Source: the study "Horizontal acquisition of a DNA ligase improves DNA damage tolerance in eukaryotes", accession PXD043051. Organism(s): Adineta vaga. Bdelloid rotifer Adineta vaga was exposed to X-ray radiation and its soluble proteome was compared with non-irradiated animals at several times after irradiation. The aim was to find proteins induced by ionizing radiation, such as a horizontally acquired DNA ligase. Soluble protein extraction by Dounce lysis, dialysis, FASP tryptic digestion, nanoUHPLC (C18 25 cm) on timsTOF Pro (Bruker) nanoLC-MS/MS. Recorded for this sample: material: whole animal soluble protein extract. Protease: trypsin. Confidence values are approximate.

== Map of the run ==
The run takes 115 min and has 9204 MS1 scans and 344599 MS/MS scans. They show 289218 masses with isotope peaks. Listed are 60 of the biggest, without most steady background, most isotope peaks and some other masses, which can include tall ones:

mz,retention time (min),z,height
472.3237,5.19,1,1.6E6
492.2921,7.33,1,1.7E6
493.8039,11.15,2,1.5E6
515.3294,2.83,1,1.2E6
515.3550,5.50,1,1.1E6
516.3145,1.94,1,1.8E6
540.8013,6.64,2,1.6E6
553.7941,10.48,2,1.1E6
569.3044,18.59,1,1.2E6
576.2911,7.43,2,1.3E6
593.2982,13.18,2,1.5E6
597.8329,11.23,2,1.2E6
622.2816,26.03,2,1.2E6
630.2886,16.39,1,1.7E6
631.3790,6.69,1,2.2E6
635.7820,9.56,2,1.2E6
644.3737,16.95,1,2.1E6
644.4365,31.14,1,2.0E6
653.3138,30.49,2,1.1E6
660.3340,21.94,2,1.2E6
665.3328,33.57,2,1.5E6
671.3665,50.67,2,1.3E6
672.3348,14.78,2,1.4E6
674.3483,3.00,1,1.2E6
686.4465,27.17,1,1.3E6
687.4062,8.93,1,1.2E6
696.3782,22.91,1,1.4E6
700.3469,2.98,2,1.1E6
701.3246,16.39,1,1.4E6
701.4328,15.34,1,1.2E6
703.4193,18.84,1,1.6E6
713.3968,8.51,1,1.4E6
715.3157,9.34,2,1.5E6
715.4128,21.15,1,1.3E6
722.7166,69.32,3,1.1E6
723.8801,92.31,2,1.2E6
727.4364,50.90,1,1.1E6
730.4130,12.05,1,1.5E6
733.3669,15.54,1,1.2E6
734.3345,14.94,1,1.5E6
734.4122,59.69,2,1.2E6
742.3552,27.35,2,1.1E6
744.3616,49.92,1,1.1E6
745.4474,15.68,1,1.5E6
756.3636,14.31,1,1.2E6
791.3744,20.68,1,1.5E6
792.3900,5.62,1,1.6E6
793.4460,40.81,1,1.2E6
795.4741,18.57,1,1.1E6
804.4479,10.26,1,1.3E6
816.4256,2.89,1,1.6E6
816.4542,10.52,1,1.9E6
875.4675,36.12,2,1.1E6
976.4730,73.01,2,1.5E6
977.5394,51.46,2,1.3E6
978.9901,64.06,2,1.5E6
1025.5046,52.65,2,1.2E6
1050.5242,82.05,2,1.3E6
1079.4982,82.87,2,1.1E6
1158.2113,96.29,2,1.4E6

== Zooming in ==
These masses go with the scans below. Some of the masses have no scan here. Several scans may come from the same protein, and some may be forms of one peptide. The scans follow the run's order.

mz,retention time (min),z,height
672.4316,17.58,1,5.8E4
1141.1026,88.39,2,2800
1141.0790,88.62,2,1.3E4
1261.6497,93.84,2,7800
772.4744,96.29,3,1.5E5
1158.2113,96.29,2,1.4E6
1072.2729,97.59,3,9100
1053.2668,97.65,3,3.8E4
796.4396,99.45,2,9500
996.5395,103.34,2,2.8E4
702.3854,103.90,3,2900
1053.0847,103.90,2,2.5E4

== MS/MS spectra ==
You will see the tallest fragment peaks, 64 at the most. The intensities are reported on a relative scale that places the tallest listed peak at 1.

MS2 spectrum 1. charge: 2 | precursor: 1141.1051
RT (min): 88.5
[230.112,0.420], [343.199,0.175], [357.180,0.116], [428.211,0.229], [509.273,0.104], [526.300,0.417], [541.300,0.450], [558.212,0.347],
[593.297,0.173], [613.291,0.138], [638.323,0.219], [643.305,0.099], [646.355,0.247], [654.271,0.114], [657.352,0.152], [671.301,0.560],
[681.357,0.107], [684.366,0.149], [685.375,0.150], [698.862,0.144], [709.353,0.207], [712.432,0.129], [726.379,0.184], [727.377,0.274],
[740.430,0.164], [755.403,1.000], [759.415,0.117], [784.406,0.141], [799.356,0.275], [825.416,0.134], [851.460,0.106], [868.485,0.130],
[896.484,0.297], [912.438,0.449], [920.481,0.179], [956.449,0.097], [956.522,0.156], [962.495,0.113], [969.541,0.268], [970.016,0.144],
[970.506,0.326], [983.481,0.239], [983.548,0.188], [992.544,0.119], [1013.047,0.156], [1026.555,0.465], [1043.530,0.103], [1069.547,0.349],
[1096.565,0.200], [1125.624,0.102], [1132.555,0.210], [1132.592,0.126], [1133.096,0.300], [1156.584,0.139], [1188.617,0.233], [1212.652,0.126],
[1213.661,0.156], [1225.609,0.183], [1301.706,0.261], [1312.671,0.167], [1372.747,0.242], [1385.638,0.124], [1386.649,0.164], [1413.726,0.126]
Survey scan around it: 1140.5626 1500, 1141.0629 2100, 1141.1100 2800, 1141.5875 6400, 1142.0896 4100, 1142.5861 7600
Top hit: NDEELNKLLSGVTIAQGGVLPN
Certainty: probable, 90%
Protein: Histone H2A (H2Abd1, B5LNF8, Adineta vaga)
Fragment ions: y2 = 230.11, y3 = 343.20, y7 = 684.37, b13-NH3++ = 698.86, y8 = 755.40, y9-NH3 = 851.46, y9 = 868.49, b18++ = 920.48, b8 = 956.45, y10 = 969.54, b19++ = 970.02, b20++ = 1026.56, b9 = 1069.55, y12 = 1125.62, precursor-NH3++ = 1132.59, precursor-NH3++ 13C = 1133.10, b10 = 1156.58, y13 = 1212.65, y13 13C = 1213.66, b12 = 1312.67, b13 = 1413.73

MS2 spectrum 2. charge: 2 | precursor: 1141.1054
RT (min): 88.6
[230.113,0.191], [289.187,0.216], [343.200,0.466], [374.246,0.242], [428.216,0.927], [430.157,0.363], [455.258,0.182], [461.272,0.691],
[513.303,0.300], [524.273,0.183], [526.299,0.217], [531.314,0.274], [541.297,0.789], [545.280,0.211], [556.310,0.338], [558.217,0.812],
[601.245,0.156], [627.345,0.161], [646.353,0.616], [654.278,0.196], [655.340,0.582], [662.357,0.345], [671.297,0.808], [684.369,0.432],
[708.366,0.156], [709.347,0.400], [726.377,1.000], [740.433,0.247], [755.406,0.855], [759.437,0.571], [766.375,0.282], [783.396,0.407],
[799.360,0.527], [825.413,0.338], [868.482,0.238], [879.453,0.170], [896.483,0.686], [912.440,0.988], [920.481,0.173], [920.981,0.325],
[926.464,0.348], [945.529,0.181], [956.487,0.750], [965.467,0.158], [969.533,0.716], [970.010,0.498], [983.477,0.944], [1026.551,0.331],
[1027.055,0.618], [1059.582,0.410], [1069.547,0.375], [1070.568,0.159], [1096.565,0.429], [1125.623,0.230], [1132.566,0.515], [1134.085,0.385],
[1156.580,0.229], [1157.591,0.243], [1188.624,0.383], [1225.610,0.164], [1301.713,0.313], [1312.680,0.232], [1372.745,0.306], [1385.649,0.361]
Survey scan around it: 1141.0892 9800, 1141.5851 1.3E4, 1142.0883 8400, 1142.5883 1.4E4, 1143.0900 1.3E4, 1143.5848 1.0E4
The same precursor as scan 1 and at about the same time. Shared peaks include that scan's b20++, y2, y3, y7, y8, y9, y10 and y12.
Top hit: NDEELNKLLSGVTIAQGGVLPN
Certainty: secure, 99%
Protein: Histone H2A (H2Abd1, B5LNF8, Adineta vaga)
Fragment ions: y2 = 230.11, y3 = 343.20, y6 = 556.31, b5 = 601.25, y7 = 684.37, y8 = 755.41, y9 = 868.48, b18++ = 920.48, b18++ 13C = 920.98, b8 = 956.49, y10 = 969.53, b19++ = 970.01, b20++ = 1026.55, b20++ 13C = 1027.06, b9 = 1069.55, y12 = 1125.62, b10 = 1156.58, b10 13C = 1157.59, b12 = 1312.68

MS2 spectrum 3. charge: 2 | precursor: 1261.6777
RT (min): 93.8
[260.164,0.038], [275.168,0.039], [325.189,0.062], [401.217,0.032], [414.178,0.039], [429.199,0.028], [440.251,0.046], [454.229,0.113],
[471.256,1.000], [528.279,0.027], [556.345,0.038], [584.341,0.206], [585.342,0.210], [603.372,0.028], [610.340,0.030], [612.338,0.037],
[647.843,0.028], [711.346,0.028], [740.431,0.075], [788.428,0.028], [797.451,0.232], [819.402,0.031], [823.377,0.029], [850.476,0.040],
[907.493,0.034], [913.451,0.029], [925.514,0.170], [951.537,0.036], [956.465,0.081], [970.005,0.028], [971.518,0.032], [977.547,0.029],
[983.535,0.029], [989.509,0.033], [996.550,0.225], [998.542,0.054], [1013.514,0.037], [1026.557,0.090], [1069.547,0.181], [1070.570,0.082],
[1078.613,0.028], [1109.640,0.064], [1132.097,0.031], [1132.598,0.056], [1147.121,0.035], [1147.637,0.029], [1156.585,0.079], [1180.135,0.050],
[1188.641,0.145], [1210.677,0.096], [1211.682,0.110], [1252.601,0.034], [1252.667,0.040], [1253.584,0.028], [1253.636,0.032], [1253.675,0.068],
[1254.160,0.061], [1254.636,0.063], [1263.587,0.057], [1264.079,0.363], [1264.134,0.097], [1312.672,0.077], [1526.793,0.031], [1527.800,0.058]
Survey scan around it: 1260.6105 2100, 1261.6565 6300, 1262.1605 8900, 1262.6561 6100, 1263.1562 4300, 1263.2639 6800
Relative to scan 2, this peptide measures about 241.14 Da heavier. The peaks in common include scan 2's b8, b9, b10, b12, b19++ and b20++. Shifted by that mass: scan 2's y2 to 471.26 (y4 here), y3 to 584.34 (y5 here), y6 to 797.45 (y8 here), y7 to 925.51 (y9 here), y8 to 996.55 (y10 here).
Top hit: NDEELNKLLSGVTIAQGGVLPNIQ
Certainty: secure, 99%
Protein: Histone H2A (H2Abd1, B5LNF8, Adineta vaga)
Fragment ions: y2 = 260.16, internal LPN = 325.19, y4-NH3 = 454.23, y4 = 471.26, y5 = 584.34, b12-H2O++ = 647.84, y7 = 740.43, y8 = 797.45, y9 = 925.51, b8 = 956.47, b19++ = 970.01, y10 = 996.55, b20++ = 1026.56, b9 = 1069.55, y11 = 1109.64, b22++ = 1132.10, b22++ 13C = 1132.60, y22++ = 1147.12, b10 = 1156.59, b23-NH3++ = 1180.14, b23++ = 1188.64, y12 = 1210.68, y12 13C = 1211.68, precursor-H2O++ = 1252.67, b12 = 1312.67, b14 = 1526.79

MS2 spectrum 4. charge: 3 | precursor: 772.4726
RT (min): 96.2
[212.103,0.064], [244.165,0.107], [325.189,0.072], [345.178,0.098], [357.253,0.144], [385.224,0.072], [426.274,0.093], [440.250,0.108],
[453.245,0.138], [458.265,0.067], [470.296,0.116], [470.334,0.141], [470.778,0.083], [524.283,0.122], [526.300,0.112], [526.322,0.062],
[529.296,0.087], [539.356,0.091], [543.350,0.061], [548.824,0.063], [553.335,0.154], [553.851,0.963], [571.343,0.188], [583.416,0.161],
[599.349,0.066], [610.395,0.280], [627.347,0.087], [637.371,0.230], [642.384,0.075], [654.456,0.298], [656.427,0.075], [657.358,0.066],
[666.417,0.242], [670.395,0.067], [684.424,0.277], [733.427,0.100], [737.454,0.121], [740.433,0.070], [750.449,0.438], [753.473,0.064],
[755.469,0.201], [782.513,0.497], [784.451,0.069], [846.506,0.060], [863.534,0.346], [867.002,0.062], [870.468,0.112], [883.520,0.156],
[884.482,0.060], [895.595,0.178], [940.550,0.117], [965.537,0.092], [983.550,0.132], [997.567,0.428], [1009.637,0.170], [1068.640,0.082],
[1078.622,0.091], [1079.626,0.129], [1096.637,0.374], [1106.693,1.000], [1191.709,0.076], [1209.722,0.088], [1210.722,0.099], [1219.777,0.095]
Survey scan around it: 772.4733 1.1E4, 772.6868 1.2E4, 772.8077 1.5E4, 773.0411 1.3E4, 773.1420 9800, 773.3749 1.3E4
Top hit: LLSGVTIAQGGVLPNIQAILLPK
Certainty: secure, 99%
Protein: Histone H2A (H2Abd1, B5LNF8, Adineta vaga)
Fragment ions: internal PN = 212.10, y2 = 244.17, internal LPN = 325.19, internal SGVT = 345.18, y3 = 357.25, internal IQAI = 426.27, internal PNIQ = 453.25, b5 = 470.30, y4 = 470.33, internal PNIQA = 524.28, a6 = 543.35, b6-H2O = 553.34, y10++ = 553.85, b6 = 571.34, y5 = 583.42, y11++ = 610.40, internal PNIQAI = 637.37, y6 = 654.46, b7-H2O = 666.42, b7 = 684.42, b8-H2O = 737.45, b8 = 755.47, y7 = 782.51, b9 = 883.52, y8 = 895.60, b10 = 940.55, b11 = 997.57, y9 = 1009.64, a12 = 1068.64, b12-H2O = 1078.62, b12 = 1096.64, y10 = 1106.69, b13-H2O = 1191.71, b13 = 1209.72, b13 13C = 1210.72, y11 = 1219.78

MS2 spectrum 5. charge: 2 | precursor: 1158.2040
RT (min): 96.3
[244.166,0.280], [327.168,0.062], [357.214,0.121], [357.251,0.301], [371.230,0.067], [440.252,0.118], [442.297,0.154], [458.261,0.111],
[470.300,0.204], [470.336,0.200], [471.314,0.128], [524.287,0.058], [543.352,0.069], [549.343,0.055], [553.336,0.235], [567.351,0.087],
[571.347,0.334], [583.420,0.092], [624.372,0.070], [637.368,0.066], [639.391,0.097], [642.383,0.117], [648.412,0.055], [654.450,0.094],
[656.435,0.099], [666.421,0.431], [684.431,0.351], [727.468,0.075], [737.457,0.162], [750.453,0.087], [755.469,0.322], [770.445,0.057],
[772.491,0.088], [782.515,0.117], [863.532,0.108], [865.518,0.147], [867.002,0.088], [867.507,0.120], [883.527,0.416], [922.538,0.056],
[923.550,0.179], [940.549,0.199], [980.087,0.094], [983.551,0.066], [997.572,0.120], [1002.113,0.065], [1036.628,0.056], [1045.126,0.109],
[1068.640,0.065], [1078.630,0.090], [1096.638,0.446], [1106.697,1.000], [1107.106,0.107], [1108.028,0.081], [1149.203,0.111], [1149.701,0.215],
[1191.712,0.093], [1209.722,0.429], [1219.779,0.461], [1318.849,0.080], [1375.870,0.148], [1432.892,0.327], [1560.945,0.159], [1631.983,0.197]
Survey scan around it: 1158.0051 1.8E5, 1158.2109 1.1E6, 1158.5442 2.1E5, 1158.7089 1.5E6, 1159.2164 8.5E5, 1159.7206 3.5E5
The same neutral mass as scan 4, at another charge and at about the same time. The peaks in common include that scan's y2, y3, y4, y5, y6, y7, y10 and y11.
Top hit: LLSGVTIAQGGVLPNIQAILLPK
Certainty: secure, 99%
Protein: Histone H2A (H2Abd1, B5LNF8, Adineta vaga)
Fragment ions: y2 = 244.17, internal LSGV = 357.21, y3 = 357.25, b4 = 371.23, b5 = 470.30, y4 = 470.34, internal PNIQA = 524.29, a6 = 543.35, b6-H2O = 553.34, b6 = 571.35, y5 = 583.42, internal PNIQAI = 637.37, y6 = 654.45, a7 = 656.44, b7-H2O = 666.42, b7 = 684.43, a8 = 727.47, b8-H2O = 737.46, b8 = 755.47, y7 = 782.52, b9-H2O = 865.52, b9 = 883.53, b10-H2O = 922.54, b10 = 940.55, b11 = 997.57, y21++ = 1045.13, a12 = 1068.64, b12-H2O = 1078.63, b12 = 1096.64, y10 = 1106.70, precursor-H2O++ = 1149.20, precursor-NH3++ = 1149.70, b13-H2O = 1191.71, b13 = 1209.72, y11 = 1219.78, y12 = 1318.85, y13 = 1375.87, y14 = 1432.89, y15 = 1560.95, y16 = 1631.98

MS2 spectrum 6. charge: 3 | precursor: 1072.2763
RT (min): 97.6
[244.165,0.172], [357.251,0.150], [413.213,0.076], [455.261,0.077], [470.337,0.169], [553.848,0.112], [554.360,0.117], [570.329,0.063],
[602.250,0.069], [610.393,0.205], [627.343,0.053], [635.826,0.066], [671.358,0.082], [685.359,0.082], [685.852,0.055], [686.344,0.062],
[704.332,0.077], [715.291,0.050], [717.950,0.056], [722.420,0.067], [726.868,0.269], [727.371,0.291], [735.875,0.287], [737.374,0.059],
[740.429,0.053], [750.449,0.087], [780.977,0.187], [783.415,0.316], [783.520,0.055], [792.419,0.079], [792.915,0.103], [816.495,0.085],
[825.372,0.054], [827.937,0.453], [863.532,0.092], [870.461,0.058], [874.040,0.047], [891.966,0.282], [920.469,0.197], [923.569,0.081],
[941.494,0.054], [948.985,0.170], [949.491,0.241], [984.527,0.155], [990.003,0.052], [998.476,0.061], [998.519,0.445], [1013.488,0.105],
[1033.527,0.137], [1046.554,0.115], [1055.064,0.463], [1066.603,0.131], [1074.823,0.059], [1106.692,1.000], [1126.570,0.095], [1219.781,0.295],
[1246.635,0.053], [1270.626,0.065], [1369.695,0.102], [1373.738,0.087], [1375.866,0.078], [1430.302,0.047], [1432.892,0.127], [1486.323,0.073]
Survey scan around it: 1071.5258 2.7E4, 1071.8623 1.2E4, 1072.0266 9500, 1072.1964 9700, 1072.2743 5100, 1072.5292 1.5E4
Compared with scan 4, this peptide measures about 899.41 Da heavier. Recurring here: that scan's y2, y3, y4, y10, y10++, y11 and y11++. Shifted by that mass: scan 4's b5 to 1369.70 (b12 here).
Top hit: NDEELNK[Carbamidomethyl]LLSGVTIAQGGVLPNIQAILLPK
Certainty: favoured, 70%
Next best: another sequence or form, outside chance, 30%
Protein: Histone H2A (H2Abd1, B5LNF8, Adineta vaga), if the peptide is right
Fragment ions: y2 = 244.17, y3 = 357.25, y4 = 470.34, y10++ = 553.85, y11++ = 610.39, b11++ = 635.83, b12++ = 685.36, b6 = 715.29, b13-H2O++ = 726.87, b13-NH3++ = 727.37, b13++ = 735.88, y15++ = 780.98, b14-H2O++ = 783.42, b14++ = 792.42, b14++ 13C = 792.92, y16++ = 816.50, b15++ = 827.94, b16++ = 891.97, b17++ = 920.47, y18++ = 923.57, b18++ = 948.99, b18++ 13C = 949.49, b19-NH3++ = 990.00, b19++ = 998.52, b8 = 1013.49, b20-NH3++ = 1046.55, b20++ = 1055.06, precursor-NH3+++ = 1066.60, y10 = 1106.69, b9 = 1126.57, y11 = 1219.78, b11 = 1270.63, b12 = 1369.70, y13 = 1375.87, y14 = 1432.89, b28++ = 1486.32

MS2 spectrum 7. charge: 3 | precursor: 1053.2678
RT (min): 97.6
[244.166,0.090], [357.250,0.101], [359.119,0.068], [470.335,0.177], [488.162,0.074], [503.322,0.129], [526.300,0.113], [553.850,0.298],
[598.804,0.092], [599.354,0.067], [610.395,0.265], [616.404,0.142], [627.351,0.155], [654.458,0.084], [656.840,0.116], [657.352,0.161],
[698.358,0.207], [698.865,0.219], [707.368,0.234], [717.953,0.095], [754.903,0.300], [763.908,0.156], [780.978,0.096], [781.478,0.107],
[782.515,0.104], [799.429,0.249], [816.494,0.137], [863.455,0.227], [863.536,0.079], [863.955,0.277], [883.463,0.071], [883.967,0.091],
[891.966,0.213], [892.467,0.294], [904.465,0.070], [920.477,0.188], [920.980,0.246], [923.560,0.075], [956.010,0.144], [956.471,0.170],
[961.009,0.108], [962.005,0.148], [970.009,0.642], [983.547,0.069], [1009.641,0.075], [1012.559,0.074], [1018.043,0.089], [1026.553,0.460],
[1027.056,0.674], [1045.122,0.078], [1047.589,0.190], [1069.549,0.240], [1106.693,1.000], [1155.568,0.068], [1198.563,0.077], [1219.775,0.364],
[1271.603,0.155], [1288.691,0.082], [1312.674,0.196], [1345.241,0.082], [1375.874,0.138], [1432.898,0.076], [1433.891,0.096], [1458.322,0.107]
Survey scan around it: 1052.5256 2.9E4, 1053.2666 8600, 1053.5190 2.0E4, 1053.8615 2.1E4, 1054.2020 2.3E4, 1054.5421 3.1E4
Against scan 3, the neutral mass is about 635.44 Da heavier. Recurring here: scan 3's b8, b9, b12, b19++ and b20++. Moved by the same mass: that scan's y4 to 1106.69 (y10 here), y5 to 1219.78 (y11 here), y7 to 1375.87 (y13 here), y8 to 1432.90 (y14 here).
Top hit: NDEELNKLLSGVTIAQGGVLPNIQAILLPK
Certainty: secure, 99%
Protein: Histone H2A (H2Abd1, B5LNF8, Adineta vaga)
Fragment ions: y2 = 244.17, y3 = 357.25, b3 = 359.12, y4 = 470.34, b4 = 488.16, y10++ = 553.85, y11++ = 610.40, y6 = 654.46, b12++ = 656.84, b13-H2O++ = 698.36, b13-H2O++ 13C = 698.87, b13++ = 707.37, b14-H2O++ = 754.90, b14++ = 763.91, y15++ = 780.98, y15++ 13C = 781.48, y7 = 782.52, b15++ = 799.43, y16++ = 816.49, b16++ = 863.46, b16++ 13C = 863.96, b17-NH3++ = 883.46, b17-NH3++ 13C = 883.97, b17++ = 891.97, b17++ 13C = 892.47, b18++ = 920.48, b18++ 13C = 920.98, y18++ = 923.56, b8 = 956.47, b19-H2O++ = 961.01, b19++ = 970.01, y9 = 1009.64, b20-NH3++ = 1018.04, b20++ = 1026.55, b20++ 13C = 1027.06, y21++ = 1045.12, precursor-NH3+++ = 1047.59, b9 = 1069.55, y10 = 1106.69, y11 = 1219.78, b12 = 1312.67, y13 = 1375.87, y14 = 1432.90, y14 13C = 1433.89

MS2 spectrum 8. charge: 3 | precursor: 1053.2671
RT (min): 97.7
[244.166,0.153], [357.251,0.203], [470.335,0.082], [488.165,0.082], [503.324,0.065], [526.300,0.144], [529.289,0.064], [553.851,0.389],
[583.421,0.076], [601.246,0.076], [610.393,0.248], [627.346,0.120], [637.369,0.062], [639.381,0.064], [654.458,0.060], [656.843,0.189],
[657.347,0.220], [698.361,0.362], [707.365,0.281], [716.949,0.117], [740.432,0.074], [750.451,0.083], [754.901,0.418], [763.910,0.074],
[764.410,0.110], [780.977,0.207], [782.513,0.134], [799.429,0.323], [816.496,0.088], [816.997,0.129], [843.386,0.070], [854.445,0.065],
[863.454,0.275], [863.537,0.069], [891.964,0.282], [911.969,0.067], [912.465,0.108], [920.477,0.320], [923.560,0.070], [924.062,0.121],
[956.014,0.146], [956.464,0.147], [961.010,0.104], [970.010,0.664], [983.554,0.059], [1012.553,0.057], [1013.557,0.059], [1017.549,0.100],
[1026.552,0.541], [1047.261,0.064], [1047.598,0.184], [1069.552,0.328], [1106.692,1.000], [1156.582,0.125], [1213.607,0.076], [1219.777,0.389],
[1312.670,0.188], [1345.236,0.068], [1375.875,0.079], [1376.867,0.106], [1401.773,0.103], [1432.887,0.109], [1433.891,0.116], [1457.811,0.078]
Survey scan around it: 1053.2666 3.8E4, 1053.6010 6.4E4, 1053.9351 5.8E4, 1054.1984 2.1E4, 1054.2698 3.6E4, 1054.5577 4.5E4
Same precursor as scan 7 and at about the same time. Shared peaks include scan 7's y10++, y11, y11++, y13, y14, y15++, y16++ and y18++.
Top hit: NDEELNKLLSGVTIAQGGVLPNIQAILLPK
Certainty: secure, 99%
Protein: Histone H2A (H2Abd1, B5LNF8, Adineta vaga)
Fragment ions: y2 = 244.17, y3 = 357.25, y4 = 470.34, b4 = 488.17, y10++ = 553.85, y5 = 583.42, b5 = 601.25, y11++ = 610.39, internal PNIQAI = 637.37, y6 = 654.46, b12++ = 656.84, b12++ 13C = 657.35, b13-H2O++ = 698.36, b13++ = 707.37, y14++ = 716.95, b14-H2O++ = 754.90, b14++ = 763.91, b14++ 13C = 764.41, y15++ = 780.98, y7 = 782.51, b15++ = 799.43, y16++ = 816.50, y16++ 13C = 817.00, b7 = 843.39, b16-H2O++ = 854.45, b16++ = 863.45, b17++ = 891.96, b18-NH3++ = 911.97, b18-NH3++ 13C = 912.47, b18++ = 920.48, y18++ = 923.56, y18++ 13C = 924.06, b8 = 956.46, b19-H2O++ = 961.01, b19++ = 970.01, b20-H2O++ = 1017.55, b20++ = 1026.55, precursor-H2O+++ = 1047.26, precursor-NH3+++ = 1047.60, b9 = 1069.55, y10 = 1106.69, b10 = 1156.58, b11 = 1213.61, y11 = 1219.78, b12 = 1312.67, y13 = 1375.88, y14 = 1432.89, y14 13C = 1433.89, b28++ = 1457.81

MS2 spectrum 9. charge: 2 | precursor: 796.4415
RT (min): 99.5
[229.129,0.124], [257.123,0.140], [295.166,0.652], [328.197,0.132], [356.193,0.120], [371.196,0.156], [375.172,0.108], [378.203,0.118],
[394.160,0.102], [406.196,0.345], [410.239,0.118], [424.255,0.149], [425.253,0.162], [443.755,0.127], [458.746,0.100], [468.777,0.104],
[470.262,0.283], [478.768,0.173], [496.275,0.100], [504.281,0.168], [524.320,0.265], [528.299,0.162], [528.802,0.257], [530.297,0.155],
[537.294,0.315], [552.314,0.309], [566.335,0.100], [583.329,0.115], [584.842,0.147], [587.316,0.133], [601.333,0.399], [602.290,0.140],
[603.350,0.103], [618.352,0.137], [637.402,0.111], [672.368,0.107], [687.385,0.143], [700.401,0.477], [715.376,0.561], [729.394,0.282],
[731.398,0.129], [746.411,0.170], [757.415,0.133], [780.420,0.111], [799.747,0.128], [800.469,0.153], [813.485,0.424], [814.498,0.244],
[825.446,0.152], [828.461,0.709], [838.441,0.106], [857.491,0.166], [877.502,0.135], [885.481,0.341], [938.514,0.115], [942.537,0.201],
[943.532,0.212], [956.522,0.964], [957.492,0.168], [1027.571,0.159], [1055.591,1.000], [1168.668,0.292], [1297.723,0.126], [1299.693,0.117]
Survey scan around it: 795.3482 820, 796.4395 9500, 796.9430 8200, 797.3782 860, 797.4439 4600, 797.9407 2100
Top hit: VGAGAPVYLGAVLEYL
Certainty: secure, 99%
Protein: Histone H2A (H2Abd1, B5LNF8, Adineta vaga)
Fragment ions: internal GAGA = 257.12, y2 = 295.17, a5 = 328.20, b5 = 356.19, y3-H2O = 406.20, a7 = 524.32, internal PVYLG = 530.30, y4 = 537.29, b7 = 552.31, internal PVYLGA = 601.33, y5-H2O = 618.35, a8 = 687.39, b8 = 715.38, y7-H2O = 746.41, a9 = 800.47, b9 = 828.46, a10 = 857.49, y8 = 877.50, b10 = 885.48, b11-H2O = 938.51, b11 = 956.52, b12 = 1055.59, b13 = 1168.67, b14 = 1297.72

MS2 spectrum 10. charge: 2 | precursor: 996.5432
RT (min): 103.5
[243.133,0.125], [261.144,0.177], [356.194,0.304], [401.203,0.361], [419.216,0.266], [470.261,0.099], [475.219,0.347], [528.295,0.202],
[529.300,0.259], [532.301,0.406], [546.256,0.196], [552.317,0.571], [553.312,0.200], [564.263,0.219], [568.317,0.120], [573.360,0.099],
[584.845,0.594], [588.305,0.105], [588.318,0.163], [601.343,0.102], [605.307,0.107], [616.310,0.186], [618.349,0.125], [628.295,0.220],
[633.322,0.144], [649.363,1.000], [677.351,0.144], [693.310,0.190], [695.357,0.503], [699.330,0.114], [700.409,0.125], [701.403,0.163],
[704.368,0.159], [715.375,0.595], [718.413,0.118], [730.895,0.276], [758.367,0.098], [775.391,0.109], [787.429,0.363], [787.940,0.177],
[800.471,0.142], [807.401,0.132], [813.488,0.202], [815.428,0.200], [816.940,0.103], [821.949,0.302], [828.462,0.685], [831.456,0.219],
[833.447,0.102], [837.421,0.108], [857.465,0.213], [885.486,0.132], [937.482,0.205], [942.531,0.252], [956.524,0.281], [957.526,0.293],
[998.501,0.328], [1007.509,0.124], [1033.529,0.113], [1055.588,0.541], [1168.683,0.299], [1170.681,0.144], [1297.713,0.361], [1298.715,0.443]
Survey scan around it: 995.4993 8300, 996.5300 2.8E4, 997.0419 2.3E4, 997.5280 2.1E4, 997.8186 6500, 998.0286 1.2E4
Compared with scan 9, the neutral mass is about 400.20 Da heavier. The peaks in common include scan 9's b7, b8, b9, b10, b11, b12, b13 and b14. Shifted by that mass: scan 9's y2 to 695.36 (y6 here), y4 to 937.48 (y8 here).
Top hit: VGAGAPVYLGAVLEYLSAEI
Certainty: secure, 99%
Protein: Histone H2A (H2Abd1, B5LNF8, Adineta vaga)
Fragment ions: y2-H2O = 243.13, y2 = 261.14, b5 = 356.19, y4-H2O = 401.20, y4 = 419.22, y5 = 532.30, b7 = 552.32, y6-H2O = 677.35, y6 = 695.36, b8 = 715.38, a9 = 800.47, b9 = 828.46, b10 = 885.49, y8 = 937.48, b11 = 956.52, b11 13C = 957.53, b12 = 1055.59, b13 = 1168.68, b14 = 1297.71, b14 13C = 1298.72

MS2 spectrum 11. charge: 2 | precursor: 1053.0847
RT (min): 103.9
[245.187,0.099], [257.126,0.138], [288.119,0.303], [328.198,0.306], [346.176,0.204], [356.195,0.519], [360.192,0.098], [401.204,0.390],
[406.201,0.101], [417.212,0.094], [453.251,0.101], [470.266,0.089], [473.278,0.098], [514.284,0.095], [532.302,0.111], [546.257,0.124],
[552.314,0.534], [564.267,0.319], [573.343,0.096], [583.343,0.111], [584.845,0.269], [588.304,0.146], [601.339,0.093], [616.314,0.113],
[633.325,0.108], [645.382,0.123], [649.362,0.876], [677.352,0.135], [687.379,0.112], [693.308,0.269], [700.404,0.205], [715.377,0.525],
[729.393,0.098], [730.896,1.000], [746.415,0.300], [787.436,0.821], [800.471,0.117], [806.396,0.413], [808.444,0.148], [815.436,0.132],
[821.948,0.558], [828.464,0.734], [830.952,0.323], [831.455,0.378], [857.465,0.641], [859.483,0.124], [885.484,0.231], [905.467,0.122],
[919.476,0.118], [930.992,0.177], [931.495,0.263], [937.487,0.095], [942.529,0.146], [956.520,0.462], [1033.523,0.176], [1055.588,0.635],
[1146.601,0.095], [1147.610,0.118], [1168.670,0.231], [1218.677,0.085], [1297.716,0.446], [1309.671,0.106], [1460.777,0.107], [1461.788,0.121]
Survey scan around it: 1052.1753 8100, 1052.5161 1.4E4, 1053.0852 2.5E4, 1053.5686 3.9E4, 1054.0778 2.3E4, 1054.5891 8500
Compared with scan 10, this peptide measures about 113.08 Da heavier. The peaks in common include scan 10's b7, b8, b9, b10, b11, b12, b13 and b14. Moved by the same mass: that scan's y4 to 532.30 (y5 here), y5 to 645.38 (y6 here), y6 to 808.44 (y7 here).
Top hit: VGAGAPVYLGAVLEYLSAEIL
Certainty: secure, 99%
Protein: Histone H2A (H2Abd1, B5LNF8, Adineta vaga)
Fragment ions: y2 = 245.19, internal GAGA = 257.13, internal SAE = 288.12, a5 = 328.20, b5 = 356.20, internal PVY = 360.19, internal LSAE = 401.20, internal PVYL = 473.28, y5-H2O = 514.28, y5 = 532.30, b7 = 552.31, internal PVYLGA = 601.34, y6 = 645.38, a8 = 687.38, b8 = 715.38, a9 = 800.47, y7 = 808.44, b9 = 828.46, b10 = 885.48, y8-H2O = 919.48, y8 = 937.49, b11 = 956.52, b12 = 1055.59, b13 = 1168.67, b14 = 1297.72, b15 = 1460.78, b15 13C = 1461.79

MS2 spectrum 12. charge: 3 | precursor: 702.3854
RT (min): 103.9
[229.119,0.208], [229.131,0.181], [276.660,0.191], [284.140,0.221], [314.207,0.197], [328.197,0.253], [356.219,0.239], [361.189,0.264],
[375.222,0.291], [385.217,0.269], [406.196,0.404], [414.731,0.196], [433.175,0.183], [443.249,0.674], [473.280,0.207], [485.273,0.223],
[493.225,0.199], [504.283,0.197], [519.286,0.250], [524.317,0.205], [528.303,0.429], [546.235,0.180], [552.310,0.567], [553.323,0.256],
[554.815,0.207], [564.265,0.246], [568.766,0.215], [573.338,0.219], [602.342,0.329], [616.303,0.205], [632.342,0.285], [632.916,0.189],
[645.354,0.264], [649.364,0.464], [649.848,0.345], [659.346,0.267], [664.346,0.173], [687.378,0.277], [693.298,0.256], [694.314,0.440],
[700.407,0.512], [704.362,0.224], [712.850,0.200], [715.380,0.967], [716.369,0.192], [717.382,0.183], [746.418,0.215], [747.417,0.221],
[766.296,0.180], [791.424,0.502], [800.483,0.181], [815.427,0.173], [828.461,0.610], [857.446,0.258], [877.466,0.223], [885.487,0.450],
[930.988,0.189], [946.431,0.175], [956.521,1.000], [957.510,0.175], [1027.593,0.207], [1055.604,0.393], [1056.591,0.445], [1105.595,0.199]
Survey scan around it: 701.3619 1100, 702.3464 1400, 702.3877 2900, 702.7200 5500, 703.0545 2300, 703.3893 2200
Same neutral mass as scan 11, at another charge and at about the same time. Recurring here: scan 11's b7, b8, b9, b10, b11 and b12.
Top hit: VGAGAPVYLGAVLEYLSAEIL
Certainty: probable, 90%
Protein: Histone H2A (H2Abd1, B5LNF8, Adineta vaga)
Fragment ions: y3-H2O = 356.22, internal LEY = 406.20, internal PVYL = 473.28, internal LEYL = 519.29, a7 = 524.32, b7 = 552.31, b8 = 715.38, b9 = 828.46, b10 = 885.49, b11 = 956.52, a12 = 1027.59, b12 = 1055.60

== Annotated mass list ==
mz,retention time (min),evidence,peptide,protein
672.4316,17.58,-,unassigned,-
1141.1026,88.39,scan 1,NDEELNKLLSGVTIAQGGVLPN,H2Abd1
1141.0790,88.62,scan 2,NDEELNKLLSGVTIAQGGVLPN,H2Abd1
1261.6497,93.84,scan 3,NDEELNKLLSGVTIAQGGVLPNIQ,H2Abd1
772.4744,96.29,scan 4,LLSGVTIAQGGVLPNIQAILLPK,H2Abd1
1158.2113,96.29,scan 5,LLSGVTIAQGGVLPNIQAILLPK,H2Abd1
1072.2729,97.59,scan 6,NDEELNK[Carbamidomethyl]LLSGVTIAQGGVLPNIQAILLPK (uncertain),"H2Abd1, if the peptide is right"
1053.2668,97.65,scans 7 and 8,NDEELNKLLSGVTIAQGGVLPNIQAILLPK,H2Abd1
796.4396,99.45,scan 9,VGAGAPVYLGAVLEYL,H2Abd1
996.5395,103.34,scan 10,VGAGAPVYLGAVLEYLSAEI,H2Abd1
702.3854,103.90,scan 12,VGAGAPVYLGAVLEYLSAEIL,H2Abd1
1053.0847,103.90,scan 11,VGAGAPVYLGAVLEYLSAEIL,H2Abd1

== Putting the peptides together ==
- Scans 1, 2, 3, 4, 5, 7, 8, 9, 10, 11 and 12: 7 peptides of Histone H2A (H2Abd1, B5LNF8, Adineta vaga). These scans cover residues 46-66 and 92-121 of its 159 residues. Scan 6 may belong here too.